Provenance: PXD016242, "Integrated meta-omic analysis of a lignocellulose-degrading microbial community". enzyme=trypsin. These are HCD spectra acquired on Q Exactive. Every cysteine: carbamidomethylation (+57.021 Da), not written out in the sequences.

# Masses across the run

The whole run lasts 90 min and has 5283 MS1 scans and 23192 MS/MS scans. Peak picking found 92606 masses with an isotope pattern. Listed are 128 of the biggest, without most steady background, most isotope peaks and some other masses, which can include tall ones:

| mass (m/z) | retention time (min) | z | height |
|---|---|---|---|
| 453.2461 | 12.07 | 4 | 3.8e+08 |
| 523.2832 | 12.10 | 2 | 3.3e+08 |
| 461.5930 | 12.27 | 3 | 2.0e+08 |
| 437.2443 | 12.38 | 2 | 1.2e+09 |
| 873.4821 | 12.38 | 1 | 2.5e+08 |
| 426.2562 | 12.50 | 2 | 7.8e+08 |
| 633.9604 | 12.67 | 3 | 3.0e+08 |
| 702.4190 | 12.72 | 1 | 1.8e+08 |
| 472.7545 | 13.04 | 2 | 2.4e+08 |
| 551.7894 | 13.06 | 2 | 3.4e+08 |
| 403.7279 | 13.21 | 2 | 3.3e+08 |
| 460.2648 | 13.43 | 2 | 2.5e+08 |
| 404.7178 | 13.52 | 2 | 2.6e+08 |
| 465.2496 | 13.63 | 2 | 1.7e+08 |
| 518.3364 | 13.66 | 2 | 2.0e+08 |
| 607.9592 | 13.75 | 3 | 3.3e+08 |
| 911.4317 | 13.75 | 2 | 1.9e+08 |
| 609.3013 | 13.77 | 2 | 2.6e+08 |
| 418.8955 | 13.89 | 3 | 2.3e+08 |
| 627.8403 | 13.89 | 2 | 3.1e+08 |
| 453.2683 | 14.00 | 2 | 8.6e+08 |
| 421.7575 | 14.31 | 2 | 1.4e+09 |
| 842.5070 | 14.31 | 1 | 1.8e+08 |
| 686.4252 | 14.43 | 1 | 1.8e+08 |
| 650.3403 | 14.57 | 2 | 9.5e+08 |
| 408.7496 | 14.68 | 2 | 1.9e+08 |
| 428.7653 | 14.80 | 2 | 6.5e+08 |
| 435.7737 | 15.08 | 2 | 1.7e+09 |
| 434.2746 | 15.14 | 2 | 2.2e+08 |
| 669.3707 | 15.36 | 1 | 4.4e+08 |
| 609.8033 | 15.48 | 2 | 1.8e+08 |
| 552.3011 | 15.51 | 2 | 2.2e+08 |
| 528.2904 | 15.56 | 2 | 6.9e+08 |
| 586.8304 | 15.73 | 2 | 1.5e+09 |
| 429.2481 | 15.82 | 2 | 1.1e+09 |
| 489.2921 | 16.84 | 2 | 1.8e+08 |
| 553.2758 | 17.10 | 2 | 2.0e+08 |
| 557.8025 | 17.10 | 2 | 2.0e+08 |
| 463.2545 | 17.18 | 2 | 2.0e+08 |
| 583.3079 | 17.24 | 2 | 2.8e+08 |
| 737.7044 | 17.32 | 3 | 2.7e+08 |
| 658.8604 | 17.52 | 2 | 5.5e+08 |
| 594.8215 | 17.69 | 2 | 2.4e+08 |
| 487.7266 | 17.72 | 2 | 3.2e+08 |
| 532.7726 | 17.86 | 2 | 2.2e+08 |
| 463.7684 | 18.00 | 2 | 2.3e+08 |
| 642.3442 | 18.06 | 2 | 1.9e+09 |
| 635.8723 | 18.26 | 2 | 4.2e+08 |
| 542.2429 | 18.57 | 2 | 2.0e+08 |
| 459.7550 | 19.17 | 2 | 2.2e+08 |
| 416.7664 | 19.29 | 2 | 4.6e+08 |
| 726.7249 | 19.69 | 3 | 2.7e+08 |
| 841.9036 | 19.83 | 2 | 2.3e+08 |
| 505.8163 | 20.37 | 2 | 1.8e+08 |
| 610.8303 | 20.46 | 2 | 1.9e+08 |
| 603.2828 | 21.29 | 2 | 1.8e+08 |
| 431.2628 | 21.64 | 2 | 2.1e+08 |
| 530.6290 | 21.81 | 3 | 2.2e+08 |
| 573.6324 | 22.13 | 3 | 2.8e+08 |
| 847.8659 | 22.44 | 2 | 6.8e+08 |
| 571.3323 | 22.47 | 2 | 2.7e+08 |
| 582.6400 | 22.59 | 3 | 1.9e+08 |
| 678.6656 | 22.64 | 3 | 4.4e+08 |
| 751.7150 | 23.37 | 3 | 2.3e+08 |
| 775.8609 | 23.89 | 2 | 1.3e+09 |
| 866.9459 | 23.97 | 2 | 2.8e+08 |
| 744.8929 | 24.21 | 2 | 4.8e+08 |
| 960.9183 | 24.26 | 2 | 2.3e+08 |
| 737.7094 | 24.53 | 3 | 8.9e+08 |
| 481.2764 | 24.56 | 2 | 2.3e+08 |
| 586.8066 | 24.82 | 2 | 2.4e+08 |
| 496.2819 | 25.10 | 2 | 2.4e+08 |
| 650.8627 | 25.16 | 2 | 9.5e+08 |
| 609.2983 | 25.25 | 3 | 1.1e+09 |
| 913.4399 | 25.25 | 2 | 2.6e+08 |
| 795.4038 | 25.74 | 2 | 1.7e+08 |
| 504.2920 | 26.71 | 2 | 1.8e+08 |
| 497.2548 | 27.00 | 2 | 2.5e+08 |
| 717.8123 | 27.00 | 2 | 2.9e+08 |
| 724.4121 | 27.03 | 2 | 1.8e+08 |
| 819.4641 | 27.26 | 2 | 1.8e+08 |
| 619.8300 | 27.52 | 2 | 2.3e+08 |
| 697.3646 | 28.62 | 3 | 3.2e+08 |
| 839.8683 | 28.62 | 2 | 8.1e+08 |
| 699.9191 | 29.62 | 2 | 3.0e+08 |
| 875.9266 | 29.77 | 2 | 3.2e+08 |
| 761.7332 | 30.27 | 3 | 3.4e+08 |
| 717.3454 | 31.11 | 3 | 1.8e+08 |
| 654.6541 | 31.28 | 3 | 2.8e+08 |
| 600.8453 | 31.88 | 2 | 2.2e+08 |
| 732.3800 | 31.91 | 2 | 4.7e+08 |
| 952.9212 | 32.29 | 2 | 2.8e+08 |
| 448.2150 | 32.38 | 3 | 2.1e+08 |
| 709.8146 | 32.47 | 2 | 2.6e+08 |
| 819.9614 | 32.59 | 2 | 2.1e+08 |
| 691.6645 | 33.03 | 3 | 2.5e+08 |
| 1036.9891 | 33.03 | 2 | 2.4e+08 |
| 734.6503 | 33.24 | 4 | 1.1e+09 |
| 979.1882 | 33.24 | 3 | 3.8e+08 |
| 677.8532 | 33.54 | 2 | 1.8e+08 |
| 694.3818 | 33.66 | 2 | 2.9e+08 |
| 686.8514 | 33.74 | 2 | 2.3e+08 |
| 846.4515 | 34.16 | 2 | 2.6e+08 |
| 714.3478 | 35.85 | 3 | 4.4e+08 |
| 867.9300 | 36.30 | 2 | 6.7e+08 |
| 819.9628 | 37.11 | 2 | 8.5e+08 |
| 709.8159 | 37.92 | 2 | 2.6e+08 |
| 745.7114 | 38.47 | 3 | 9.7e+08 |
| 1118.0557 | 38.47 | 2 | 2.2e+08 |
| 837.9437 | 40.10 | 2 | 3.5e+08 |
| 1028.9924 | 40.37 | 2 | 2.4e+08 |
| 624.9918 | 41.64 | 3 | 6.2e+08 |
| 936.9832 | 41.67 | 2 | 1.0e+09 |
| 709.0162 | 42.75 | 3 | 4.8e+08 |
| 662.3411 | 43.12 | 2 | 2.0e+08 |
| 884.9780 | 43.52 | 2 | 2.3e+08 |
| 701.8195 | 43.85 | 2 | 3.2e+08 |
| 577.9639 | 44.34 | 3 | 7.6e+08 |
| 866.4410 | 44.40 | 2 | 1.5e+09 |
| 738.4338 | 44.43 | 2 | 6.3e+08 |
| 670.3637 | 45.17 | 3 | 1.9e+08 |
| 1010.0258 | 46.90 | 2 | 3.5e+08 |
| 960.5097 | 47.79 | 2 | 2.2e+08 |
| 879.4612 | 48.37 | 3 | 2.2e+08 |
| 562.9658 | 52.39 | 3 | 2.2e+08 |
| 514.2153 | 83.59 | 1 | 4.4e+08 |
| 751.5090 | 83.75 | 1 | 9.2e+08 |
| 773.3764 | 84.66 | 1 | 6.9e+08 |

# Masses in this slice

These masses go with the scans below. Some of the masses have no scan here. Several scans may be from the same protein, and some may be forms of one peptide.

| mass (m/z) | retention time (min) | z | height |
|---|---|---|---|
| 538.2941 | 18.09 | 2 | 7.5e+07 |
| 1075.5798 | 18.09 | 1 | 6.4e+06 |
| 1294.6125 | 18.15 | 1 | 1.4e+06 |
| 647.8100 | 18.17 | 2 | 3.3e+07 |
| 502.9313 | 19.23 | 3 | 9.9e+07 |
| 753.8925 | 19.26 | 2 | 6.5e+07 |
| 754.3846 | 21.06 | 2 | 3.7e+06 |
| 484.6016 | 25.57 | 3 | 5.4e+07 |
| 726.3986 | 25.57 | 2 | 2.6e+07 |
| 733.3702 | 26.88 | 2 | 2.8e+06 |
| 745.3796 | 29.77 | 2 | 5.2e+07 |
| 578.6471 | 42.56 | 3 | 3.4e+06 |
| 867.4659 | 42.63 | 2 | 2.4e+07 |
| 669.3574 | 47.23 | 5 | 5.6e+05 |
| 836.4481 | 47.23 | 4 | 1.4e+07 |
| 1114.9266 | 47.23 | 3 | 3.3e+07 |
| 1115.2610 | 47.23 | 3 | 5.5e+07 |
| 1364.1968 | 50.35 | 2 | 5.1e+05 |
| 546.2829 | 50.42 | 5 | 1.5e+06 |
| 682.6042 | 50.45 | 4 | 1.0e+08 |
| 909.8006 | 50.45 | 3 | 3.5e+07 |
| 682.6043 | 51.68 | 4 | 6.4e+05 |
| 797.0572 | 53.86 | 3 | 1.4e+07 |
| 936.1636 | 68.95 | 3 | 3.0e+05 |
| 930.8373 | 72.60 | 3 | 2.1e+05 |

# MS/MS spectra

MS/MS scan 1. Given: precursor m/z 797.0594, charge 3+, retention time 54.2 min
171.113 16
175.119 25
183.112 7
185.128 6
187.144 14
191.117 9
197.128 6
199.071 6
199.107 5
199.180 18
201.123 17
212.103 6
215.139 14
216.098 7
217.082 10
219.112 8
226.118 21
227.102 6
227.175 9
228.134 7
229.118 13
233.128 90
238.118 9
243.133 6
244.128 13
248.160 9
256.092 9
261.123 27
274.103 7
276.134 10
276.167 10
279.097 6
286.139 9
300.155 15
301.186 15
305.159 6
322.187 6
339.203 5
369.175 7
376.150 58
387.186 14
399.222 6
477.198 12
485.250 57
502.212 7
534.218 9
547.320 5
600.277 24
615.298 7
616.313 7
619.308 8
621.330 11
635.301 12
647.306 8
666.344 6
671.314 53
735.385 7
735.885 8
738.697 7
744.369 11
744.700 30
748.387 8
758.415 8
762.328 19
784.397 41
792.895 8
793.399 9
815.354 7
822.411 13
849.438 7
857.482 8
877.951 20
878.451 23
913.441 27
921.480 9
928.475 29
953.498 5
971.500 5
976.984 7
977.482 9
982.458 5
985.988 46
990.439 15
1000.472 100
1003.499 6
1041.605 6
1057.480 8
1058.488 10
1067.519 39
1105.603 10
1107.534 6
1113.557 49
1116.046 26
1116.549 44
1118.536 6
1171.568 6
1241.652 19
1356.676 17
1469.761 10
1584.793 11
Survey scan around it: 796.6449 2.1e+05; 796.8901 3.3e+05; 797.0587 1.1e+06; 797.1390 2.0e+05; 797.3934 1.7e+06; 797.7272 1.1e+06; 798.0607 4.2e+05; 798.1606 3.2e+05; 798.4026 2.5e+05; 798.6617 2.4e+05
Likeliest peptide: GTPYDTGLDLDKLSEIADYFR [secure, 99%]
From: Conserved carboxylase region (Cthe_0701, A3DDA7, Acetivibrio thermocellus)
Fragment matches: y1 at 175.119, y2 at 322.187, y3 at 485.250, y4 at 600.277, y5 at 671.314, y6 at 784.397, y7 at 913.441, y8 at 1000.472, y9 at 1113.557, y10 at 1241.652, y10(2+) at 621.330, y11 at 1356.676, y12 at 1469.761, y12(2+) at 735.385, y13 at 1584.793, y13(2+) at 792.895, y14(2+) at 849.438, y15(2+) at 877.951, y16(2+) at 928.475, y17(2+) at 985.988, y18(2+) at 1067.519, y19(2+) at 1116.046, y19(3+) at 744.369, b5 at 534.218, y2-NH3 at 305.159, y8-H2O at 982.458, y17-H2O(2+) at 976.984, y17-NH3(2+) at 977.482, y19-NH3(2+) at 1107.534, b3-H2O at 238.118, a3 at 228.134, int GL at 171.113, int LS-H2O at 183.112, int IA at 185.128, int DT-H2O at 199.071, int TP at 199.107, int LS at 201.123, int EI-CO at 215.139, int DT at 217.082, int LD at 229.118, int PY-CO at 233.128, int EI at 243.133, int DK at 244.128, int DTG-H2O at 256.092, int PY at 261.123, int DTG at 274.103, int YD at 279.097, int GLD at 286.139, int IAD at 300.155, int PYD at 376.150, int DTGL at 387.186, int GLDL at 399.222, int TPYD at 477.198, int PYDTGL at 647.306, y12(2+) M+1 at 735.885, y13(2+) M+1 at 793.399, y15(2+) M+1 at 878.451, y19(2+) M+1 at 1116.549

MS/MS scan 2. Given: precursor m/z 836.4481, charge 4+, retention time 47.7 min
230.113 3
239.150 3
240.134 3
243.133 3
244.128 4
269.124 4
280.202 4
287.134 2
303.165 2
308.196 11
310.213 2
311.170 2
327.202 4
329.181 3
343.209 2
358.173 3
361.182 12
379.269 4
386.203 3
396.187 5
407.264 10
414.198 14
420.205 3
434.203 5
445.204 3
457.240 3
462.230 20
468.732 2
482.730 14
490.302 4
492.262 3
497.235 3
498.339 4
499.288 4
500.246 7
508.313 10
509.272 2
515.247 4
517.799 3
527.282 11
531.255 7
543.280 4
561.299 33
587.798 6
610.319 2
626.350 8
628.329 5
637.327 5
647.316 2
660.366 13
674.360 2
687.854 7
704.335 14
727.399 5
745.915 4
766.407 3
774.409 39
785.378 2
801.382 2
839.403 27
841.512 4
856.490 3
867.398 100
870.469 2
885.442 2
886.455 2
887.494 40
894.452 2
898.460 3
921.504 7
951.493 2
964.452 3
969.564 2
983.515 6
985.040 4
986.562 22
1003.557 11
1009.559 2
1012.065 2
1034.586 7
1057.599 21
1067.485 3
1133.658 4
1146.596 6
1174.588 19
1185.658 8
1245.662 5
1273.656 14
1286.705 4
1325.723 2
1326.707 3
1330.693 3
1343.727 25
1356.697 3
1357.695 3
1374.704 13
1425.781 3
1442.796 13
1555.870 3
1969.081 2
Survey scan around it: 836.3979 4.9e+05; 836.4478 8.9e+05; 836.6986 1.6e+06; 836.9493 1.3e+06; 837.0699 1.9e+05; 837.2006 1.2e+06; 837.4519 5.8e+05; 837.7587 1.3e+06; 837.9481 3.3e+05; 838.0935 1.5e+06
Likeliest peptide: VREDFGYPPLVTPTSQIVGTQAVLNVVTGER [secure, 99%]
From: Conserved carboxylase region (Cthe_0701, A3DDA7, Acetivibrio thermocellus)
Fragment matches: y3 at 361.182, y4 at 462.230, y5 at 561.299, y6 at 660.366, y7 at 774.409, y8 at 887.494, y9 at 986.562, y10 at 1057.599, y11 at 1185.658, y12 at 1286.705, y13 at 1343.727, y14 at 1442.796, y15 at 1555.870, y19 at 1969.081, y19(2+) at 985.040, b4 at 500.246, b5 at 647.316, b6 at 704.335, b7 at 867.398, b7(2+) at 434.203, b8 at 964.452, b8(2+) at 482.730, b9(2+) at 531.255, b10 at 1174.588, b10(2+) at 587.798, b11 at 1273.656, b11(2+) at 637.327, b12 at 1374.704, b12(2+) at 687.854, b16(2+) at 894.452, y2-NH3 at 287.134, y4-NH3 at 445.204, y8-NH3 at 870.469, y13-H2O at 1325.723, y13-NH3 at 1326.707, y14-NH3 at 1425.781, b2-NH3 at 239.150, b11-H2O(2+) at 628.329, b12-H2O at 1356.697, b16-H2O(2+) at 885.442, a7 at 839.403, a10 at 1146.596, a11 at 1245.662, int TQ at 230.113, int PPL at 308.196, int PLV at 310.213, int SQI-H2O at 311.170, int VLN at 327.202, int SQI at 329.181, int YPP at 358.173, int VGTQ at 386.203, int PPLV at 407.264, int PTSQ at 414.198, int PPLVT at 508.313, int PTSQI at 527.282, int PTSQIV at 626.350, b12-H2O M+1 at 1357.695

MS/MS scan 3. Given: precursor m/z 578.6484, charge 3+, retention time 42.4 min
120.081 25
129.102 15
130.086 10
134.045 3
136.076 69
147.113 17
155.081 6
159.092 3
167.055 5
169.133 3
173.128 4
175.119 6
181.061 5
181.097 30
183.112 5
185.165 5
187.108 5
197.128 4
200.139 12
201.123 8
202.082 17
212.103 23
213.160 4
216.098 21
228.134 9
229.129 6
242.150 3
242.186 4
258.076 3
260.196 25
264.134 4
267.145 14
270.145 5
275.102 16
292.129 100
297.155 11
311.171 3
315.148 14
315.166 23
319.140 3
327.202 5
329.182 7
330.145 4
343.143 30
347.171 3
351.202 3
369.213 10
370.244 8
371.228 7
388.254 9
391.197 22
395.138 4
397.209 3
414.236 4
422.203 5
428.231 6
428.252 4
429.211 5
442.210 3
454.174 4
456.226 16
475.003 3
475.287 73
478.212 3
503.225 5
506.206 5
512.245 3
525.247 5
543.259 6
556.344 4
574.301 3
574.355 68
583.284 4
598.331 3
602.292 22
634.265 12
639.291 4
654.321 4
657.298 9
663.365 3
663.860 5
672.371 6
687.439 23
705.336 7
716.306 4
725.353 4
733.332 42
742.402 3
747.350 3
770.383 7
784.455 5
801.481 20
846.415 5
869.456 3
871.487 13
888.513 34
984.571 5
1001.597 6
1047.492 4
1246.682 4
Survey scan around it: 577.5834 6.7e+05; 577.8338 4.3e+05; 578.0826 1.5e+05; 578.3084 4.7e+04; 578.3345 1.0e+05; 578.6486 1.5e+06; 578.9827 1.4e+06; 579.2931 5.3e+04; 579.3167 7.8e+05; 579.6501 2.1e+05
Likeliest peptide: YQVPGGMLSNLVSQLK [secure, 99%]
From: Conserved carboxylase region (Cthe_0701, A3DDA7, Acetivibrio thermocellus)
Fragment matches: y1 at 147.113, y2 at 260.196, y3 at 388.254, y4 at 475.287, y5 at 574.355, y6 at 687.439, y7 at 801.481, y8 at 888.513, y9 at 1001.597, y12 at 1246.682, y13(2+) at 672.371, b2 at 292.129, b3 at 391.197, b6 at 602.292, b7 at 733.332, b8 at 846.415, b10 at 1047.492, y1-H2O at 129.102, y1-NH3 at 130.086, y2-H2O at 242.186, y3-H2O at 370.244, y3-NH3 at 371.228, y5-H2O at 556.344, y7-NH3 at 784.455, y8-NH3 at 871.487, y9-NH3 at 984.571, y13-H2O(2+) at 663.365, y13-NH3(2+) at 663.860, b2-NH3 at 275.102, b7-NH3 at 716.306, a2 at 264.134, a6 at 574.301, a7 at 705.336, int PG at 155.081, int VP-CO at 169.133, int LS-CO at 173.128, int LS-H2O at 183.112, int LV-CO at 185.165, int VS at 187.108, int VP at 197.128, int QV-CO at 200.139, int LS at 201.123, int SN at 202.082, int PGG at 212.103, int LV at 213.160, int SQ at 216.098, int QV at 228.134, int QL at 242.150, int LSN-H2O at 297.155, int VPGG at 311.171, int LSN at 315.166, int NLV at 327.202, int SQL at 329.182, int PGGM at 343.143, int SNLV at 414.236, int LSNL at 428.252, int PGGML at 456.226, int PGGMLS at 543.259, immonium Y at 136.076

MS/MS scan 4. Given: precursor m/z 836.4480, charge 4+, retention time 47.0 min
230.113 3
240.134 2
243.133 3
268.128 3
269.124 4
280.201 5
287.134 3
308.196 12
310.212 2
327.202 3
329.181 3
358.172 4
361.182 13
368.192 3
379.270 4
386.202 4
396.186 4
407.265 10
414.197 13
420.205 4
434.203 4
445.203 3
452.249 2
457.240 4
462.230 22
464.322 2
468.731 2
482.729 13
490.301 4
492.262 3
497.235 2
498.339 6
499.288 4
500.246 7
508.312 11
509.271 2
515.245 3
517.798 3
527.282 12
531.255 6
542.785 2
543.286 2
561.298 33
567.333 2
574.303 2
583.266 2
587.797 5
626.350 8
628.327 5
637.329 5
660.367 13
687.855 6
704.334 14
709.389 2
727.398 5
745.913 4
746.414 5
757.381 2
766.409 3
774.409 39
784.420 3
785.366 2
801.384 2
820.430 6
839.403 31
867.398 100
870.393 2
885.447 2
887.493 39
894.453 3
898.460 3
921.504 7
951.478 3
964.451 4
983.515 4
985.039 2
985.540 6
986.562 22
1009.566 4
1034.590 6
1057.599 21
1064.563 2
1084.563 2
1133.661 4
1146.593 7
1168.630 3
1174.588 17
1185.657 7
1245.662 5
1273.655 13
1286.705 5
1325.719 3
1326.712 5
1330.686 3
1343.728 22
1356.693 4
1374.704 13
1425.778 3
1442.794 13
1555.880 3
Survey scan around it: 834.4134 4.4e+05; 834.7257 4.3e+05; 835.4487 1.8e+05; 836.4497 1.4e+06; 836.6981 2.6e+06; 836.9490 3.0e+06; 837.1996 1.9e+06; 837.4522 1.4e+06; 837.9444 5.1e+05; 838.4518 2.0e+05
Same precursor as scan 2. The peaks in common include scan 2's y9, y10, y11, y12, y13, y14, y15 and y19(2+).
Likeliest peptide: VREDFGYPPLVTPTSQIVGTQAVLNVVTGER [secure, 99%]
From: Conserved carboxylase region (Cthe_0701, A3DDA7, Acetivibrio thermocellus)
Fragment matches: y3 at 361.182, y4 at 462.230, y5 at 561.298, y6 at 660.367, y7 at 774.409, y8 at 887.493, y9 at 986.562, y10 at 1057.599, y11 at 1185.657, y12 at 1286.705, y13 at 1343.728, y14 at 1442.794, y15 at 1555.880, y19(2+) at 985.039, b4 at 500.246, b6 at 704.334, b7 at 867.398, b7(2+) at 434.203, b8 at 964.451, b8(2+) at 482.729, b9(2+) at 531.255, b10 at 1174.588, b10(2+) at 587.797, b11 at 1273.655, b11(2+) at 637.329, b12 at 1374.704, b12(2+) at 687.855, b16(2+) at 894.453, y2-NH3 at 287.134, y4-NH3 at 445.203, y5-H2O at 543.286, y7-NH3 at 757.381, y11-NH3 at 1168.630, y13-H2O at 1325.719, y14-NH3 at 1425.778, b3-NH3 at 368.192, b11-H2O(2+) at 628.327, b12-H2O at 1356.693, b16-H2O(2+) at 885.447, a7 at 839.403, a10 at 1146.593, a11 at 1245.662, int TQ at 230.113, int PPL at 308.196, int PLV at 310.212, int VLN at 327.202, int SQI at 329.181, int GTQA at 358.172, int VGTQ at 386.202, int PPLV at 407.265, int PTSQ at 414.197, int PPLVT at 508.312, int PTSQI at 527.282, int PTSQIV at 626.350, y13-H2O M+1 at 1326.712

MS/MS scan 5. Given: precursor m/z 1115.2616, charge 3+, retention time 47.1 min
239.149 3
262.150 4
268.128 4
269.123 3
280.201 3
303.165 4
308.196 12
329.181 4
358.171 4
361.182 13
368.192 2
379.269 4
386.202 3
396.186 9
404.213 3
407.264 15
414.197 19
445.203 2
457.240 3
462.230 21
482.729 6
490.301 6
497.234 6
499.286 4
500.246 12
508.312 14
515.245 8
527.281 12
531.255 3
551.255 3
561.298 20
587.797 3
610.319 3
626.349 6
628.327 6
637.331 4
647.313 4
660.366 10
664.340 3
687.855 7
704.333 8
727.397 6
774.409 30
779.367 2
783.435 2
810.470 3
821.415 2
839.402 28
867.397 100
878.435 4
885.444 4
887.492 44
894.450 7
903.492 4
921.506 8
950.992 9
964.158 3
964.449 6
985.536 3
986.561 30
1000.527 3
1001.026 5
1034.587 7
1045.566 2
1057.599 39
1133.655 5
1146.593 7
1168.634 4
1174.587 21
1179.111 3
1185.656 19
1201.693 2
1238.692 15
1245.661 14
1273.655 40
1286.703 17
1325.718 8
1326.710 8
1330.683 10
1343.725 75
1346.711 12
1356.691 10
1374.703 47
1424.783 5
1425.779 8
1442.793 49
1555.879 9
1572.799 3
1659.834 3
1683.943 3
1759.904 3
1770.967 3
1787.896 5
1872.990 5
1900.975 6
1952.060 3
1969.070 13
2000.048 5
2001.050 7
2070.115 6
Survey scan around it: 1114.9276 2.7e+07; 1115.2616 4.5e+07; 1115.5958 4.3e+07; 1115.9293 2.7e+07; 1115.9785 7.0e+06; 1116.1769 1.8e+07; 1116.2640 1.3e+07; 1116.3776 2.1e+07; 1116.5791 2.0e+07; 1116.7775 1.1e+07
Likeliest peptide: VREDFGYPPLVTPTSQIVGTQAVLNVVTGER isolated at M+1 [secure, 99%]
From: Conserved carboxylase region (Cthe_0701, A3DDA7, Acetivibrio thermocellus)
Fragment matches: y3 at 361.182, y4 at 462.230, y5 at 561.298, y6 at 660.366, y7 at 774.409, y8 at 887.492, y9 at 986.561, y10 at 1057.599, y11 at 1185.656, y12 at 1286.703, y13 at 1343.725, y14 at 1442.793, y15 at 1555.879, y16 at 1683.943, y17 at 1770.967, y19 at 1969.070, y20 at 2070.115, y24(2+) at 1238.692, b4 at 500.246, b5 at 647.313, b6 at 704.333, b7 at 867.397, b8 at 964.449, b8(2+) at 482.729, b9(2+) at 531.255, b10 at 1174.587, b10(2+) at 587.797, b11 at 1273.655, b11(2+) at 637.331, b12 at 1374.703, b12(2+) at 687.855, b14 at 1572.799, b15 at 1659.834, b16 at 1787.896, b16(2+) at 894.450, b17 at 1900.975, b17(2+) at 950.992, b18 at 2000.048, b18(2+) at 1000.527, b22(2+) at 1179.111, y4-NH3 at 445.203, y11-NH3 at 1168.634, y13-H2O at 1325.718, y13-NH3 at 1326.710, y14-H2O at 1424.783, y14-NH3 at 1425.779, b2-NH3 at 239.149, b3-NH3 at 368.192, b11-H2O(2+) at 628.327, b12-H2O at 1356.691, b15-H2O(2+) at 821.415, b16-H2O(2+) at 885.444, a7 at 839.402, a10 at 1146.593, a11 at 1245.661, a12 at 1346.711, a16 at 1759.904, a17 at 1872.990, int PPL at 308.196, int SQI at 329.181, int GTQA at 358.171, int VGTQ at 386.202, int PPLV at 407.264, int PTSQ at 414.197, int PPLVT at 508.312, int PTSQI at 527.281, int PTSQIV at 626.349, b18(2+) M+1 at 1001.026, b18 M+1 at 2001.050

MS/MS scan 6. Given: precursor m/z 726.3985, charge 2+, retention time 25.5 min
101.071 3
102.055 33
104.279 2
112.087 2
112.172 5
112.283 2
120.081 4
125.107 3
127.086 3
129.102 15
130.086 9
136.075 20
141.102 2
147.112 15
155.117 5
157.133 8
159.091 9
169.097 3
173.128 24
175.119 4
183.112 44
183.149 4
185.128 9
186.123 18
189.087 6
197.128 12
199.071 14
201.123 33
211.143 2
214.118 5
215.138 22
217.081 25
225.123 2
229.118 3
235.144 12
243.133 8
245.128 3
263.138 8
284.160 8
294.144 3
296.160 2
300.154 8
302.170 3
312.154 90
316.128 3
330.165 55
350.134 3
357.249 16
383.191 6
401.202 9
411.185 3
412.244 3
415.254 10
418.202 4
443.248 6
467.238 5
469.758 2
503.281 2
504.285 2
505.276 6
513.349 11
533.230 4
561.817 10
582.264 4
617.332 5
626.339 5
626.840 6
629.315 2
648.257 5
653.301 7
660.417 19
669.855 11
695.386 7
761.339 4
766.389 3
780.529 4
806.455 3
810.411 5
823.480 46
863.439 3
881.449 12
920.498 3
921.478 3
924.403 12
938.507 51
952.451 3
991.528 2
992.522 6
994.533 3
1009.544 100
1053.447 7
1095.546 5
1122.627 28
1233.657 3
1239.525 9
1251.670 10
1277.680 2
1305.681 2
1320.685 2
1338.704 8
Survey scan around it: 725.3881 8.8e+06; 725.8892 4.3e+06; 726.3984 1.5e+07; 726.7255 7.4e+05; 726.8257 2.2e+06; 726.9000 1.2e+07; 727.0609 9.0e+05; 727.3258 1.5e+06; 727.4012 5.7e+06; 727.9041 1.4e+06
Likeliest peptide: LSEIADYFRPLK [secure, 99%]
From: Conserved carboxylase region (Cthe_0701, A3DDA7, Acetivibrio thermocellus)
Fragment matches: y1 at 147.112, y3 at 357.249, y4 at 513.349, y5 at 660.417, y6 at 823.480, y6(2+) at 412.244, y7 at 938.507, y7(2+) at 469.758, y8 at 1009.544, y8(2+) at 505.276, y9 at 1122.627, y9(2+) at 561.817, y10 at 1251.670, y10(2+) at 626.339, y11 at 1338.704, y11(2+) at 669.855, b2 at 201.123, b3 at 330.165, b4 at 443.248, b6 at 629.315, b9 at 1095.546, b11 at 1305.681, y1-H2O at 129.102, y1-NH3 at 130.086, y6-NH3 at 806.455, y7-H2O at 920.498, y7-NH3 at 921.478, y8-H2O at 991.528, y8-NH3 at 992.522, y10-H2O at 1233.657, y10-H2O(2+) at 617.332, y11-H2O at 1320.685, b2-H2O at 183.112, b3-H2O at 312.154, a2 at 173.128, a3 at 302.170, a4 at 415.254, a11 at 1277.680, int IA-CO at 157.133, int PL-CO at 183.149, int IA at 185.128, int SE-CO at 189.087, int SE-H2O at 199.071, int PL at 211.143, int EI-CO at 215.138, int SE at 217.081, int EI-H2O at 225.123, int EI at 243.133, int IAD at 300.154, int ADY at 350.134, int SEIA at 401.202, int YFR at 467.238, int DYFR at 582.264, immonium E at 102.055, immonium R-NH3 at 112.087, immonium F at 120.081, immonium Y at 136.075, y10(2+) M+1 at 626.840

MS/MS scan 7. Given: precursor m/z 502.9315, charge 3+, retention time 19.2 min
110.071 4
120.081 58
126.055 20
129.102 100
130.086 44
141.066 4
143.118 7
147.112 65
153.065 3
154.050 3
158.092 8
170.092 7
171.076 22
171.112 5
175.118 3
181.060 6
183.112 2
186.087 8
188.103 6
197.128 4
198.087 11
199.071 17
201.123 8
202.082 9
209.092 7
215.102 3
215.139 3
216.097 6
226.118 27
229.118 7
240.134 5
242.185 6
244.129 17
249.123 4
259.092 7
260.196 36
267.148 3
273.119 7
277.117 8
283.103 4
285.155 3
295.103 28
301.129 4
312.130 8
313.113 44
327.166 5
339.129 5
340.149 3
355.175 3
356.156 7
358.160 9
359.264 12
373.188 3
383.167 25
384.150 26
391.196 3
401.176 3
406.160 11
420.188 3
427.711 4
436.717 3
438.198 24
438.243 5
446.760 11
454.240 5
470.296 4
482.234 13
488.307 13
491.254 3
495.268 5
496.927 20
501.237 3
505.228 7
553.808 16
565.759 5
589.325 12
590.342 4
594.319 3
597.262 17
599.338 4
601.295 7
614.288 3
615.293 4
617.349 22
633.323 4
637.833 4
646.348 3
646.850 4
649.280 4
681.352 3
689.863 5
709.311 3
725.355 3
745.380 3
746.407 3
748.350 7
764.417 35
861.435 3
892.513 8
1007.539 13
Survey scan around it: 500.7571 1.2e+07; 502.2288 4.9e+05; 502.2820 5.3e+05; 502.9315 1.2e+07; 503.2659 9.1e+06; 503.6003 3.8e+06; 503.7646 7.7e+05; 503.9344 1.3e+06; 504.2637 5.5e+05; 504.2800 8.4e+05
Likeliest peptide: QSNAVDKFEEVLK [secure, 99%]
From: Conserved carboxylase region (Cthe_0701, A3DDA7, Acetivibrio thermocellus)
Fragment matches: y1 at 147.112, y2 at 260.196, y3 at 359.264, y4 at 488.307, y5 at 617.349, y6 at 764.417, y7 at 892.513, y7(2+) at 446.760, y8 at 1007.539, y9(2+) at 553.808, y10(2+) at 589.325, y11(2+) at 646.348, y12(2+) at 689.863, b2 at 216.097, b4 at 401.176, y1-H2O at 129.102, y1-NH3 at 130.086, y2-H2O at 242.185, y4-H2O at 470.296, y5-H2O at 599.338, y6-H2O at 746.407, y7-NH3(2+) at 438.243, y8-H2O(2+) at 495.268, y11-NH3(2+) at 637.833, y12-NH3(2+) at 681.352, b2-H2O at 198.087, b2-NH3 at 199.071, b3-H2O at 312.130, b3-NH3 at 313.113, b4-H2O at 383.167, b4-NH3 at 384.150, b5-H2O at 482.234, b6-H2O at 597.262, b7-H2O at 725.355, b8-H2O(2+) at 436.717, b9-H2O(2+) at 501.237, b10-H2O(2+) at 565.759, b11-H2O(2+) at 615.293, a2 at 188.103, parent-H2O(3+) at 496.927, int AV-CO at 143.118, int NA-CO at 158.092, int AV at 171.112, int NA at 186.087, int EV-CO at 201.123, int SN at 202.082, int VD at 215.102, int EV at 229.118, int DK at 244.129, int FE-CO at 249.123, int EE at 259.092, int SNA at 273.119, int FE at 277.117, int NAV at 285.155, int EEV-H2O at 340.149, int EEV at 358.160, int DKF at 391.196, int FEE at 406.160, int FEEV at 505.228, immonium F at 120.081, y11(2+) M+1 at 646.850

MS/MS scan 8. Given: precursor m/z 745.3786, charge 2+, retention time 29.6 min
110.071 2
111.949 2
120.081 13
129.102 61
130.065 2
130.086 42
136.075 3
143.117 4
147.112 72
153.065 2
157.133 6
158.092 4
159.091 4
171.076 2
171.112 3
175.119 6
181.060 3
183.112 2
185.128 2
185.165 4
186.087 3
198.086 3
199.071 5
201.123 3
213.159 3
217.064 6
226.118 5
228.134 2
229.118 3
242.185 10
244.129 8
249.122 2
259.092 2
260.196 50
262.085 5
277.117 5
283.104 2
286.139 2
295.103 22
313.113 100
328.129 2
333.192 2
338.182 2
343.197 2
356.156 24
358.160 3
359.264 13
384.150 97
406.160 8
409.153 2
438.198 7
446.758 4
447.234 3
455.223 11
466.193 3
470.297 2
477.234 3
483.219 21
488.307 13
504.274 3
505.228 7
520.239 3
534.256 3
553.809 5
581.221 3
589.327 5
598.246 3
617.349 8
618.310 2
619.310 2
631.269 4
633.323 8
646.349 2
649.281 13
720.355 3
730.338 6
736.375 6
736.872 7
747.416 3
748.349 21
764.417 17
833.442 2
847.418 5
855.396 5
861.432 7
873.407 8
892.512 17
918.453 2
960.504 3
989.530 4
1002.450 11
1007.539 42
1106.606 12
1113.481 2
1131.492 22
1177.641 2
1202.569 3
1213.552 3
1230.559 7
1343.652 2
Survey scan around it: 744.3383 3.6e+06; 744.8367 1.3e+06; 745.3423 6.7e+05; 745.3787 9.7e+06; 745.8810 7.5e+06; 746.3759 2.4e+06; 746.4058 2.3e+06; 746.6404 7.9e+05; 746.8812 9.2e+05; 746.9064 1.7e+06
Against scan 7, the neutral mass is about 17.03 Da lighter. Recurring here: scan 7's y5, y6, y7, y7(2+), y8, y9(2+), y10(2+) and y11(2+). Shifted by that mass: scan 7's b2 to 199.071, b4 to 384.150.
Likeliest peptide: [Gln->pyro-Glu]-QSNAVDKFEEVLK [secure, 99%]
From: Conserved carboxylase region (Cthe_0701, A3DDA7, Acetivibrio thermocellus)
Fragment matches: y1 at 147.112, y2 at 260.196, y3 at 359.264, y4 at 488.307, y5 at 617.349, y6 at 764.417, y7 at 892.512, y7(2+) at 446.758, y8 at 1007.539, y8(2+) at 504.274, y9 at 1106.606, y9(2+) at 553.809, y10 at 1177.641, y10(2+) at 589.327, y11(2+) at 646.349, b2 at 199.071, b3 at 313.113, b4 at 384.150, b5 at 483.219, b6 at 598.246, b8 at 873.407, b9 at 1002.450, b10 at 1131.492, b11 at 1230.559, b12 at 1343.652, y1-H2O at 129.102, y1-NH3 at 130.086, y2-H2O at 242.185, y4-H2O at 470.297, y8-H2O at 989.530, b2-H2O at 181.060, b3-H2O at 295.103, b5-NH3 at 466.193, b6-NH3 at 581.221, b8-H2O at 855.396, b10-H2O at 1113.481, a2 at 171.076, a4 at 356.156, a5 at 455.223, a11 at 1202.569, parent-H2O(2+) at 736.375, parent-NH3(2+) at 736.872, int AV-CO at 143.117, int NA-CO at 158.092, int AV at 171.112, int VL-CO at 185.165, int NA at 186.087, int EV-CO at 201.123, int VL at 213.159, int EV at 229.118, int DK at 244.129, int FE-CO at 249.122, int EE at 259.092, int FE at 277.117, int AVD at 286.139, int VDK at 343.197, int EEV at 358.160, int FEE at 406.160, int FEEV at 505.228, int DKFE at 520.239, int KFEE at 534.256, immonium F at 120.081

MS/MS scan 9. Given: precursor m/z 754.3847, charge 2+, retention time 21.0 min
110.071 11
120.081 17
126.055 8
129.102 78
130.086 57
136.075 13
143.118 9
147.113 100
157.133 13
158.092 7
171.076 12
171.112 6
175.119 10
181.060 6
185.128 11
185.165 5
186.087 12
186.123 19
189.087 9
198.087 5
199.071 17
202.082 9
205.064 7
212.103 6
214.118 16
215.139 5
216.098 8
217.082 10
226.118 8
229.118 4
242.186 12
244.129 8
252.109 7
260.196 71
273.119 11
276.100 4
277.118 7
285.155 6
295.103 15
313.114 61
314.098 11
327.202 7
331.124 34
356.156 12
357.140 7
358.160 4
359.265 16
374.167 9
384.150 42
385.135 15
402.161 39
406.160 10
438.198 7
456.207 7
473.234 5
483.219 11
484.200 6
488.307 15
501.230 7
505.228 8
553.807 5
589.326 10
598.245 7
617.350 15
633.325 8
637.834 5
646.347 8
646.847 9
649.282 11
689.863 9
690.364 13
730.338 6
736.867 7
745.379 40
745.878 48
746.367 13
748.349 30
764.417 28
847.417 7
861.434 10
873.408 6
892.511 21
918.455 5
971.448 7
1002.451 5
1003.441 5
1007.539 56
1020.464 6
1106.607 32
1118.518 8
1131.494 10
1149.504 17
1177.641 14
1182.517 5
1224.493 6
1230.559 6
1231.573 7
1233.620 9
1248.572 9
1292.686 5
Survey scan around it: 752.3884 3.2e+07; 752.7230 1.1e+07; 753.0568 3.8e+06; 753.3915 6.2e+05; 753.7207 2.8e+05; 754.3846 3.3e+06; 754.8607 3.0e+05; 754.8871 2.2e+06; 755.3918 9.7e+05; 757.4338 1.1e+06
Relative to scan 7, this peptide measures about 0.98 Da heavier. Recurring here: scan 7's y3, y4, y5, y6, y7, y8, y9(2+) and y10(2+). Shifted by that mass: that scan's b4 to 402.161.
Likeliest peptide: QSN[Deamidated]AVDKFEEVLK [uncertain, 60%]; else Q[Deamidated]SNAVDKFEEVLK [uncertain, 40%]
Too few site-determining ions to place the modification firmly.
From: Conserved carboxylase region (Cthe_0701, A3DDA7, Acetivibrio thermocellus)
Fragment matches, assuming the first: y1 at 147.113, y2 at 260.196, y3 at 359.265, y4 at 488.307, y5 at 617.350, y6 at 764.417, y7 at 892.511, y8 at 1007.539, y9 at 1106.607, y9(2+) at 553.807, y10 at 1177.641, y10(2+) at 589.326, b2 at 216.098, b3 at 331.124, b4 at 402.161, b5 at 501.230, b9 at 1020.464, b10 at 1149.504, b11 at 1248.572, y1-H2O at 129.102, y1-NH3 at 130.086, y2-H2O at 242.186, y11-H2O(2+) at 637.834, b2-H2O at 198.087, b2-NH3 at 199.071, b3-H2O at 313.114, b3-NH3 at 314.098, b4-H2O at 384.150, b4-NH3 at 385.135, b5-H2O at 483.219, b5-NH3 at 484.200, b6-H2O at 598.245, b8-H2O at 873.408, b9-H2O at 1002.451, b9-NH3 at 1003.441, b10-H2O at 1131.494, b11-H2O at 1230.559, a4 at 374.167, a5 at 473.234, parent-H2O(2+) at 745.379, parent-NH3(2+) at 745.878, int AV-CO at 143.118, int AV at 171.112, int EV at 229.118, int DK at 244.129, int FE at 277.118, int EEV at 358.160, int FEE at 406.160, int FEEV at 505.228, immonium F at 120.081

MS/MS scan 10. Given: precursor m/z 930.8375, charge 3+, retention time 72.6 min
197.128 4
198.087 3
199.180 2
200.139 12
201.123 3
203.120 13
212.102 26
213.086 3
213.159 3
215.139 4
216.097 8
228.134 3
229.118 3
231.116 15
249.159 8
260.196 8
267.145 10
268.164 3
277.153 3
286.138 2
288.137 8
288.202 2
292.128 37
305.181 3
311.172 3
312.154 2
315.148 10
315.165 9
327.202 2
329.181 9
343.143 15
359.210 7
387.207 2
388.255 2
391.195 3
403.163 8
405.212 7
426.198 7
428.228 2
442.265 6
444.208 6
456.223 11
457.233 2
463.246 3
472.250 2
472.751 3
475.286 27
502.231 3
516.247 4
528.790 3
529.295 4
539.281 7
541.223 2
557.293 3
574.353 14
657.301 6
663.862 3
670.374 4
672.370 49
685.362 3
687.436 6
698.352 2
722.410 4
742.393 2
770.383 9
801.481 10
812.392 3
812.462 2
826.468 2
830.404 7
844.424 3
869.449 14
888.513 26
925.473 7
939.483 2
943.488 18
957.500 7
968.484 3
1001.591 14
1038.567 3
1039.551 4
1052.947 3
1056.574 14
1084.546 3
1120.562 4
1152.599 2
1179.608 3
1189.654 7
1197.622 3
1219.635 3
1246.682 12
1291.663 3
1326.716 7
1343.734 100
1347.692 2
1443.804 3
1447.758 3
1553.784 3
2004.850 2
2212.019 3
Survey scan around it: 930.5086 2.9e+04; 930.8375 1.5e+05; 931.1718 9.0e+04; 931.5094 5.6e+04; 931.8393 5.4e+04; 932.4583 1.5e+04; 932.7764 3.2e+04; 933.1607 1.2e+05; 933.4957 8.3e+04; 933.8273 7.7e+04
Compared with scan 3, this peptide measures about 1056.57 Da heavier. The peaks in common include scan 3's y4, y5, y6, y7, y8, y9, y12 and y13(2+). Moved by the same mass: scan 3's b3 to 1447.758 (b13 here).
Likeliest peptide: VMGVDVNTLKYQVPGGMLSNLVSQLK [secure, 99%]
From: Conserved carboxylase region (Cthe_0701, A3DDA7, Acetivibrio thermocellus)
Fragment matches: y2 at 260.196, y3 at 388.255, y4 at 475.286, y5 at 574.353, y6 at 687.436, y7 at 801.481, y8 at 888.513, y9 at 1001.591, y11 at 1189.654, y12 at 1246.682, y13 at 1343.734, y13(2+) at 672.370, y19(2+) at 1038.567, b2 at 231.116, b3 at 288.137, b4 at 387.207, b5 at 502.231, b10(2+) at 529.295, b13 at 1447.758, y13-NH3 at 1326.716, y13-NH3(2+) at 663.862, b10-H2O at 1039.551, b18-NH3(2+) at 943.488, a2 at 203.120, a4 at 359.210, int VP at 197.128, int NT-H2O at 198.087, int QV-CO at 200.139, int LS at 201.123, int PGG at 212.102, int LV at 213.159, int TL at 215.139, int NT at 216.097, int QV at 228.134, int YQ at 292.128, int VPGG at 311.172, int VNT at 315.165, int NLV at 327.202, int NTL at 329.181, int PGGM at 343.143, int YQV at 391.195, int MGVD at 403.163, int PGGML at 456.223

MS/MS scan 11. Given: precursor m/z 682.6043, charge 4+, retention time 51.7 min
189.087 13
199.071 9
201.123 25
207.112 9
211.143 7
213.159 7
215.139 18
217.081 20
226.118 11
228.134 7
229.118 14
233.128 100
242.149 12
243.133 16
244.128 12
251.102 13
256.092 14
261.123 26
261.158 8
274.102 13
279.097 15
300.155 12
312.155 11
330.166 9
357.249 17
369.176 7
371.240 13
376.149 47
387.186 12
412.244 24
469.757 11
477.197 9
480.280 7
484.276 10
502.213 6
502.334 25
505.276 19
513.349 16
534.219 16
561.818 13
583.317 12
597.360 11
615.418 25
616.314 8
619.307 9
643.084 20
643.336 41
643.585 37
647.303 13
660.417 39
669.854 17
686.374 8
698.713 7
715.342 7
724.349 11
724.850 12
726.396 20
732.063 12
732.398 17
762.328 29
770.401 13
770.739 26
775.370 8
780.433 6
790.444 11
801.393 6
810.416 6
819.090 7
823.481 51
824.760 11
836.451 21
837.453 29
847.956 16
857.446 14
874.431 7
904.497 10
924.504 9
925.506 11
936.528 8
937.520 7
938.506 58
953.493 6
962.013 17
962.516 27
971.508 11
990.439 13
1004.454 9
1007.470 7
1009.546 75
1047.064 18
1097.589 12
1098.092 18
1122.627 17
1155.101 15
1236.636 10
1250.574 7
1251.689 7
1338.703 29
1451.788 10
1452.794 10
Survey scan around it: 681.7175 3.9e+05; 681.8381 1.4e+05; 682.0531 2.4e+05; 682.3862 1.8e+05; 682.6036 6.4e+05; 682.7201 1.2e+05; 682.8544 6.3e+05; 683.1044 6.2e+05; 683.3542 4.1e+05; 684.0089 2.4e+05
Against scan 1, this peptide measures about 338.23 Da heavier. Recurring here: that scan's b5. Shifted by that mass: that scan's y1 to 513.349 (y4 here), y2 to 660.417 (y5 here), y3 to 823.481 (y6 here), y4 to 938.506 (y7 here), y5 to 1009.546 (y8 here).
Likeliest peptide: GTPYDTGLDLDKLSEIADYFRPLK [secure, 99%]
From: Conserved carboxylase region (Cthe_0701, A3DDA7, Acetivibrio thermocellus)
Fragment matches: y3 at 357.249, y4 at 513.349, y5 at 660.417, y6 at 823.481, y6(2+) at 412.244, y7 at 938.506, y7(2+) at 469.757, y8 at 1009.546, y8(2+) at 505.276, y9 at 1122.627, y9(2+) at 561.818, y11 at 1338.703, y11(2+) at 669.854, y12 at 1451.788, y12(2+) at 726.396, y13(2+) at 790.444, y14(2+) at 847.956, y15(2+) at 904.497, y16(2+) at 962.013, y18(2+) at 1047.064, y19(2+) at 1097.589, y19(3+) at 732.063, y20(2+) at 1155.101, y20(3+) at 770.401, y21(2+) at 1236.636, y21(3+) at 824.760, y22(4+) at 643.084, b5 at 534.219, y16-NH3(2+) at 953.493, a3 at 228.134, int DTG-H2O at 256.092, int DTG at 274.102, int IAD at 300.155, int LSE-H2O at 312.155, int LSE at 330.166, int PYD at 376.149, int DTGL at 387.186, int TPYD at 477.197, int PYDTGL at 647.303, y22(4+) M+1 at 643.336, y22(4+) M+2 at 643.585, y19(3+) M+1 at 732.398, y20(3+) M+1 at 770.739, y16(2+) M+1 at 962.516, y19(2+) M+1 at 1098.092, y12 M+1 at 1452.794

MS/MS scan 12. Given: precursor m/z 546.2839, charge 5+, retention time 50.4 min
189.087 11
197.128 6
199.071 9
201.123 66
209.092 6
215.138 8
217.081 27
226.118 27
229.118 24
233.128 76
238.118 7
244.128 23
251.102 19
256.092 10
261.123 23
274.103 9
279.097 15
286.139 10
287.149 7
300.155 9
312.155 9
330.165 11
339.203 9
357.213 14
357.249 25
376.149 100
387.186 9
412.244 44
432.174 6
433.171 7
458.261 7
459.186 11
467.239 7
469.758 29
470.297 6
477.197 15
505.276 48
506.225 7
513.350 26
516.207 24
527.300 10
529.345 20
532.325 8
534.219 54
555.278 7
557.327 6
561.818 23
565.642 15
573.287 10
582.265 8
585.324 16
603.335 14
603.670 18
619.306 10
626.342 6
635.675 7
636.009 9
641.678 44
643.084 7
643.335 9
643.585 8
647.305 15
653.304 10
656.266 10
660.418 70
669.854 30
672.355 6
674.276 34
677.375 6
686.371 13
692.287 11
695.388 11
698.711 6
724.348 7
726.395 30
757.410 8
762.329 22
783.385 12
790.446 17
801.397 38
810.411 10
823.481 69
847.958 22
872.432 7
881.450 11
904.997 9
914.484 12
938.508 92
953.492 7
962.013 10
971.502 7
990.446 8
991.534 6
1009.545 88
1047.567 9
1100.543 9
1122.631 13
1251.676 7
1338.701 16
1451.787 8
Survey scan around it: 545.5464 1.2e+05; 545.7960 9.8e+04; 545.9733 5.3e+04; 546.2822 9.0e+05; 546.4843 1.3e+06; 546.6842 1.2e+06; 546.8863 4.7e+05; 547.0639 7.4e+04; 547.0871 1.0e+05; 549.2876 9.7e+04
The same neutral mass as scan 11, at another charge. Recurring here: scan 11's y9(2+), y11, y11(2+), y12, y12(2+), y13(2+), y14(2+) and y16(2+).
Likeliest peptide: GTPYDTGLDLDKLSEIADYFRPLK [secure, 99%]
From: Conserved carboxylase region (Cthe_0701, A3DDA7, Acetivibrio thermocellus)
Fragment matches: y3 at 357.249, y4 at 513.350, y5 at 660.418, y6 at 823.481, y6(2+) at 412.244, y7 at 938.508, y7(2+) at 469.758, y8 at 1009.545, y8(2+) at 505.276, y9 at 1122.631, y9(2+) at 561.818, y10 at 1251.676, y10(2+) at 626.342, y11 at 1338.701, y11(2+) at 669.854, y12 at 1451.787, y12(2+) at 726.395, y13(2+) at 790.446, y13(3+) at 527.300, y14(2+) at 847.958, y14(3+) at 565.642, y15(3+) at 603.335, y16(2+) at 962.013, y16(3+) at 641.678, b5 at 534.219, b7 at 692.287, y8-H2O at 991.534, y16-NH3(2+) at 953.492, b3-H2O at 238.118, b5-H2O at 516.207, b7-H2O at 674.276, a5 at 506.225, int DT-CO at 189.087, int DT-H2O at 199.071, int LS at 201.123, int DT at 217.081, int LD at 229.118, int PY-CO at 233.128, int DK at 244.128, int YD-CO at 251.102, int DTG-H2O at 256.092, int PY at 261.123, int DTG at 274.103, int YD at 279.097, int GLD at 286.139, int IAD at 300.155, int LSE-H2O at 312.155, int LSE at 330.165, int LDK at 357.213, int PYD at 376.149, int DTGL at 387.186, int KLSE at 458.261, int YFR at 467.239, int LDKL at 470.297, int TPYD at 477.197, int DYFR at 582.265, int PYDTGL at 647.305, y15(3+) M+1 at 603.670

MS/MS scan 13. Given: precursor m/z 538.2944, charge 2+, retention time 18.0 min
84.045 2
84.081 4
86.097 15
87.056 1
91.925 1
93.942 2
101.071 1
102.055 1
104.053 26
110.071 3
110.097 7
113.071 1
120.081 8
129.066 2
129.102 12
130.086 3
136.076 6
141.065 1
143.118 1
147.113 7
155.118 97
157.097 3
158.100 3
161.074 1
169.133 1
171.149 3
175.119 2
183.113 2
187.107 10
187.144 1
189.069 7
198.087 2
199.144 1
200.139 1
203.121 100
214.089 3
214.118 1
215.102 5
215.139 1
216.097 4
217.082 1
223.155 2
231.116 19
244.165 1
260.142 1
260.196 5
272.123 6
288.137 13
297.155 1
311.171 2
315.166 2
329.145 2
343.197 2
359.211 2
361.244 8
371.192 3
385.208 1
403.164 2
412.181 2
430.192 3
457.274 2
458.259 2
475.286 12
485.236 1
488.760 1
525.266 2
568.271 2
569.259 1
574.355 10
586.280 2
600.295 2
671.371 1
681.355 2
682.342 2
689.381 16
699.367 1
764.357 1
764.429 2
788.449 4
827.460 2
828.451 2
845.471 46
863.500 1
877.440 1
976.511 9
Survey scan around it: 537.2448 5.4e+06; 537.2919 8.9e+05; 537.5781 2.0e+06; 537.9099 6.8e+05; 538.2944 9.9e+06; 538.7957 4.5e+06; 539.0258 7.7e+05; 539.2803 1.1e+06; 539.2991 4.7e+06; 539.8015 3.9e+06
Relative to scan 10, this peptide measures about 1714.92 Da lighter. Shared peaks include that scan's b2, b3 and y2.
Likeliest peptide: VMGVDVNTLK [secure, 99%]
From: Conserved carboxylase region (Cthe_0701, A3DDA7, Acetivibrio thermocellus)
Fragment matches: y1 at 147.113, y2 at 260.196, y3 at 361.244, y4 at 475.286, y5 at 574.355, y6 at 689.381, y7 at 788.449, y8 at 845.471, y9 at 976.511, y9(2+) at 488.760, b2 at 231.116, b3 at 288.137, y1-H2O at 129.102, y1-NH3 at 130.086, y4-H2O at 457.274, y4-NH3 at 458.259, y6-H2O at 671.371, y8-H2O at 827.460, y8-NH3 at 828.451, a2 at 203.121, a3 at 260.142, int GV at 157.097, int MG-CO at 161.074, int VD-CO at 187.107, int TL-CO at 187.144, int MG at 189.069, int NT-H2O at 198.087, int VN at 214.118, int VD at 215.102, int TL at 215.139, int NT at 216.097, int GVD at 272.123, int VNT-H2O at 297.155, int VNT at 315.166, int DVN at 329.145, int GVDV at 371.192, int MGVD at 403.164, int DVNT at 430.192, immonium K-NH3 at 84.081, immonium L/I at 86.097, immonium N at 87.056, immonium M at 104.053

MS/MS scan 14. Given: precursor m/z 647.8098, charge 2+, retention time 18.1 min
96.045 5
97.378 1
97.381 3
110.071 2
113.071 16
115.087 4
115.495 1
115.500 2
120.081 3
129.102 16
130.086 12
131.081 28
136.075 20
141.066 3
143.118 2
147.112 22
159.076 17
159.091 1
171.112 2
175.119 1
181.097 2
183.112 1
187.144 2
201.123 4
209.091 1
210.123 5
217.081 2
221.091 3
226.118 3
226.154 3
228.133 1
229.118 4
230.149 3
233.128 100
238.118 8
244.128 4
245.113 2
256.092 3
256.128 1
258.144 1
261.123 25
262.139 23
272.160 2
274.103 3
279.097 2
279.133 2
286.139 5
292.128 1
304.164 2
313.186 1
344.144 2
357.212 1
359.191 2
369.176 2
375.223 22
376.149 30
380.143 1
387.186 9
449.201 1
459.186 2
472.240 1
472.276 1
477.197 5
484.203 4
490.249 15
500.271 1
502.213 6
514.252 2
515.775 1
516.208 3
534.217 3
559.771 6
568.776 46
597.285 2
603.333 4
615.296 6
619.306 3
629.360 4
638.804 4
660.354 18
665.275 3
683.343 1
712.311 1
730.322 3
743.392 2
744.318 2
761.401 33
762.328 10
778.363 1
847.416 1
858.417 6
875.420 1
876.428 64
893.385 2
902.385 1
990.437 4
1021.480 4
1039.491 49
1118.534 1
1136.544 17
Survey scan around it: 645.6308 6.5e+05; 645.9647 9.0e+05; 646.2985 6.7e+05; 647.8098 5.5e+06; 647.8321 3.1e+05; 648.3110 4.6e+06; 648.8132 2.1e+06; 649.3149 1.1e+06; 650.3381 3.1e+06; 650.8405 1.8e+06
Relative to scan 1, the neutral mass is about 1094.55 Da lighter. Shared peaks include scan 1's b5. Moved by the same mass, divided by the ion's charge: that scan's y13 to 490.249 (y4 here), y19(2+) to 568.776 (y10(2+) here).
Likeliest peptide: GTPYDTGLDLDK [secure, 99%]
From: Conserved carboxylase region (Cthe_0701, A3DDA7, Acetivibrio thermocellus)
Fragment matches: y1 at 147.112, y2 at 262.139, y3 at 375.223, y4 at 490.249, y5 at 603.333, y6 at 660.354, y7 at 761.401, y8 at 876.428, y9 at 1039.491, y10 at 1136.544, y10(2+) at 568.776, b2 at 159.076, b3 at 256.128, b5 at 534.217, y1-H2O at 129.102, y1-NH3 at 130.086, y2-H2O at 244.128, y2-NH3 at 245.113, y3-H2O at 357.212, y4-H2O at 472.240, y7-H2O at 743.392, y8-H2O at 858.417, y9-H2O at 1021.480, y10-H2O at 1118.534, y10-H2O(2+) at 559.771, b2-H2O at 141.066, b3-H2O at 238.118, b5-H2O at 516.208, b9-H2O at 902.385, a2 at 131.081, a3 at 228.133, parent-H2O(2+) at 638.804, int GL-CO at 143.118, int GL at 171.112, int LD-CO at 201.123, int DT at 217.081, int LD at 229.118, int PY-CO at 233.128, int DTG-H2O at 256.092, int PY at 261.123, int TGL at 272.160, int DTG at 274.103, int YD at 279.097, int GLD at 286.139, int DLD at 344.144, int PYD at 376.149, int YDT at 380.143, int DTGL at 387.186, int TPYD at 477.197, immonium Y at 136.075

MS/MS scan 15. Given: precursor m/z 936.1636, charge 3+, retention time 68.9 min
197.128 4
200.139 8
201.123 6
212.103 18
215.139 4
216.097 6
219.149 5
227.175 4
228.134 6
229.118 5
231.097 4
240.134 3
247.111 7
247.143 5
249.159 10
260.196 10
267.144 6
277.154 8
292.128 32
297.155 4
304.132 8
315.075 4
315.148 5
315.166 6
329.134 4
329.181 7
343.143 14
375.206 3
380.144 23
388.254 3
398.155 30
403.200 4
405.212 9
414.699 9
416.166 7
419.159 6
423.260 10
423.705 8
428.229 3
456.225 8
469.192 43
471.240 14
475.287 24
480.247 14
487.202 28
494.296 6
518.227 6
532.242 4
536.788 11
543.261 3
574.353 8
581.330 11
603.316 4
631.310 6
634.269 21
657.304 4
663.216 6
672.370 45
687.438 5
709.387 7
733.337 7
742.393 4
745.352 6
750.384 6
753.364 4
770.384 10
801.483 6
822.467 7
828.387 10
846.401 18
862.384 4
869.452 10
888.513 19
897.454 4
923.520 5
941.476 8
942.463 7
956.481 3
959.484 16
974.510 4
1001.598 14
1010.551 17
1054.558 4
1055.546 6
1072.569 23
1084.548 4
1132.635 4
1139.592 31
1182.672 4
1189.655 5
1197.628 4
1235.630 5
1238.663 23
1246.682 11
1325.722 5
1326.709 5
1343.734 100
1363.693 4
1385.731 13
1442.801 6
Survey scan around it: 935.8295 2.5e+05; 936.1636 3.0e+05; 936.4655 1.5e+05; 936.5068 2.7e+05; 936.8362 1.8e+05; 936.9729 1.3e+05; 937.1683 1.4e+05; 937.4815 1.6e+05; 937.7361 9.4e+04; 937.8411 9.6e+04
Compared with scan 10, the neutral mass is about 15.98 Da heavier. The peaks in common include scan 10's y6, y7, y8, y9, y11, y12, y13 and y13(2+).
Likeliest peptide: VM[Oxidation]GVDVNTLKYQVPGGMLSNLVSQLK [secure, 99%]
From: Conserved carboxylase region (Cthe_0701, A3DDA7, Acetivibrio thermocellus)
Fragment matches: y2 at 260.196, y3 at 388.254, y4 at 475.287, y5 at 574.353, y6 at 687.438, y7 at 801.483, y8 at 888.513, y9 at 1001.598, y10 at 1132.635, y11 at 1189.655, y12 at 1246.682, y13 at 1343.734, y13(2+) at 672.370, y14 at 1442.801, b2 at 247.111, b3 at 304.132, b4 at 403.200, b5 at 518.227, y13-H2O at 1325.722, y13-NH3 at 1326.709, b3-CH4SO at 240.134, b10-H2O at 1055.546, a4 at 375.206, int PGG at 212.103, int VNT-H2O at 297.155, int VNT at 315.166, int NTL at 329.181, int PGGM at 343.143, int M[Oxidation]GVD at 419.159, int PGGML at 456.225, int PGGMLS at 543.261

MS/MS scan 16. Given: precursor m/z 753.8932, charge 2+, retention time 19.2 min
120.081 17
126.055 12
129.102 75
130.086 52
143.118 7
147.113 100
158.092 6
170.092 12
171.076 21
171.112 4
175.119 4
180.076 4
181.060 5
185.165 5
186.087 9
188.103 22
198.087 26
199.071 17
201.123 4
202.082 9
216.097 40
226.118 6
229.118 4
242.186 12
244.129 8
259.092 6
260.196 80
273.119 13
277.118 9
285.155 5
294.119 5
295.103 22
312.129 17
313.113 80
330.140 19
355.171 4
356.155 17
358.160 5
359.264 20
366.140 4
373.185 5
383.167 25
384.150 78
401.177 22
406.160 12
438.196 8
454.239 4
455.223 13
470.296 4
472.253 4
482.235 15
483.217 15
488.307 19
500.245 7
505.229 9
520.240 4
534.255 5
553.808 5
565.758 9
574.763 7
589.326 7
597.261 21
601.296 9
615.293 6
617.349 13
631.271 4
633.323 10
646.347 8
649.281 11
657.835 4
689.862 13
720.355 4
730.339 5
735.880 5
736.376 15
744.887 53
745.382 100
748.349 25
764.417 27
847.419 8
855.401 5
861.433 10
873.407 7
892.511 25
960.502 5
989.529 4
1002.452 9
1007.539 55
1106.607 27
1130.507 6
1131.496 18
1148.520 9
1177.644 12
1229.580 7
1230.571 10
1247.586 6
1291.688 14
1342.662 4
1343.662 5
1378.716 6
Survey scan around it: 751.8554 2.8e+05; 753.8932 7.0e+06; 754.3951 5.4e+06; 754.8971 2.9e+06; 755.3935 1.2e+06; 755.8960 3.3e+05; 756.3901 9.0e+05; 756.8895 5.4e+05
The same neutral mass as scan 7, in a different charge state and at about the same time. Recurring here: scan 7's y5, y6, y7, y8, y9(2+), y10(2+), y11(2+) and y12(2+).
Likeliest peptide: QSNAVDKFEEVLK [secure, 99%]
From: Conserved carboxylase region (Cthe_0701, A3DDA7, Acetivibrio thermocellus)
Fragment matches: y1 at 147.113, y2 at 260.196, y3 at 359.264, y4 at 488.307, y5 at 617.349, y6 at 764.417, y7 at 892.511, y8 at 1007.539, y9 at 1106.607, y9(2+) at 553.808, y10 at 1177.644, y10(2+) at 589.326, y11 at 1291.688, y11(2+) at 646.347, y12 at 1378.716, y12(2+) at 689.862, b2 at 216.097, b3 at 330.140, b4 at 401.177, b5 at 500.245, b10 at 1148.520, b10(2+) at 574.763, b11 at 1247.586, y1-H2O at 129.102, y1-NH3 at 130.086, y2-H2O at 242.186, y4-H2O at 470.296, y8-H2O at 989.529, b2-H2O at 198.087, b2-NH3 at 199.071, b3-H2O at 312.129, b3-NH3 at 313.113, b4-H2O at 383.167, b4-NH3 at 384.150, b5-H2O at 482.235, b5-NH3 at 483.217, b6-H2O at 597.261, b8-NH3 at 873.407, b9-NH3 at 1002.452, b10-H2O at 1130.507, b10-NH3 at 1131.496, b10-H2O(2+) at 565.758, b11-H2O at 1229.580, b11-NH3 at 1230.571, b11-H2O(2+) at 615.293, b12-H2O at 1342.662, a2 at 188.103, a4 at 373.185, a5 at 472.253, parent-H2O(2+) at 744.887, parent-NH3(2+) at 745.382, int AV-CO at 143.118, int NA-CO at 158.092, int AV at 171.112, int NA at 186.087, int EV-CO at 201.123, int SN at 202.082, int EV at 229.118, int DK at 244.129, int EE at 259.092, int SNA at 273.119, int FE at 277.118, int NAV at 285.155, int EEV at 358.160, int FEE at 406.160, int FEEV at 505.229, int DKFE at 520.240, int KFEE at 534.255, immonium F at 120.081, b12-H2O M+1 at 1343.662

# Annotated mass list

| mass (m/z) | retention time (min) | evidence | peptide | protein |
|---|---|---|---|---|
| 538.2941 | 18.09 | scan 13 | VMGVDVNTLK | Conserved carboxylase region (A3DDA7) |
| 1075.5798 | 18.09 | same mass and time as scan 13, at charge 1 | VMGVDVNTLK | Conserved carboxylase region (A3DDA7) |
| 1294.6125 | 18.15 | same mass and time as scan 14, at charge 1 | GTPYDTGLDLDK | Conserved carboxylase region (A3DDA7) |
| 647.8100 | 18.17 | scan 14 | GTPYDTGLDLDK | Conserved carboxylase region (A3DDA7) |
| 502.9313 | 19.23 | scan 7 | QSNAVDKFEEVLK | Conserved carboxylase region (A3DDA7) |
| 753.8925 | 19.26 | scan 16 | QSNAVDKFEEVLK | Conserved carboxylase region (A3DDA7) |
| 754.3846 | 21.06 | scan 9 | QSN[Deamidated]AVDKFEEVLK (site uncertain) | Conserved carboxylase region (A3DDA7) |
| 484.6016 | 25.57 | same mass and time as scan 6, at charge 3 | LSEIADYFRPLK | Conserved carboxylase region (A3DDA7) |
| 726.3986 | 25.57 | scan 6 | LSEIADYFRPLK | Conserved carboxylase region (A3DDA7) |
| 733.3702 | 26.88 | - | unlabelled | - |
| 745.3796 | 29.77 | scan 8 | [Gln->pyro-Glu]-QSNAVDKFEEVLK | Conserved carboxylase region (A3DDA7) |
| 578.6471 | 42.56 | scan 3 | YQVPGGMLSNLVSQLK | Conserved carboxylase region (A3DDA7) |
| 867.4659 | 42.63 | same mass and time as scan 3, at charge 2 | YQVPGGMLSNLVSQLK | Conserved carboxylase region (A3DDA7) |
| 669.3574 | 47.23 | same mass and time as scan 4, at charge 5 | VREDFGYPPLVTPTSQIVGTQAVLNVVTGER | Conserved carboxylase region (A3DDA7) |
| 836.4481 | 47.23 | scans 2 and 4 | VREDFGYPPLVTPTSQIVGTQAVLNVVTGER | Conserved carboxylase region (A3DDA7) |
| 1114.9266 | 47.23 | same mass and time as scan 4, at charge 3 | VREDFGYPPLVTPTSQIVGTQAVLNVVTGER | Conserved carboxylase region (A3DDA7) |
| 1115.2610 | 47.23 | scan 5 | VREDFGYPPLVTPTSQIVGTQAVLNVVTGER isolated at M+1 | Conserved carboxylase region (A3DDA7) |
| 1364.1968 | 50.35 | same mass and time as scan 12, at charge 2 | GTPYDTGLDLDKLSEIADYFRPLK | Conserved carboxylase region (A3DDA7) |
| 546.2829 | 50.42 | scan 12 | GTPYDTGLDLDKLSEIADYFRPLK | Conserved carboxylase region (A3DDA7) |
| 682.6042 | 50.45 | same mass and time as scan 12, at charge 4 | GTPYDTGLDLDKLSEIADYFRPLK | Conserved carboxylase region (A3DDA7) |
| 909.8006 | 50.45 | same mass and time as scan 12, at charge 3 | GTPYDTGLDLDKLSEIADYFRPLK | Conserved carboxylase region (A3DDA7) |
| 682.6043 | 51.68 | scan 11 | GTPYDTGLDLDKLSEIADYFRPLK | Conserved carboxylase region (A3DDA7) |
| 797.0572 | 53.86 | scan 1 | GTPYDTGLDLDKLSEIADYFR | Conserved carboxylase region (A3DDA7) |
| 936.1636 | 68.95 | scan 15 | VM[Oxidation]GVDVNTLKYQVPGGMLSNLVSQLK | Conserved carboxylase region (A3DDA7) |
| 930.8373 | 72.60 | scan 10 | VMGVDVNTLKYQVPGGMLSNLVSQLK | Conserved carboxylase region (A3DDA7) |

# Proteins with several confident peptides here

- Scans 1, 2, 3, 4, 5, 6, 7, 8, 9, 10, 11, 12, 13, 14, 15 and 16: 9 peptides of Conserved carboxylase region (Cthe_0701, A3DDA7, Acetivibrio thermocellus). These scans cover residues 251-274, 287-325 and 330-360 of its 465 residues.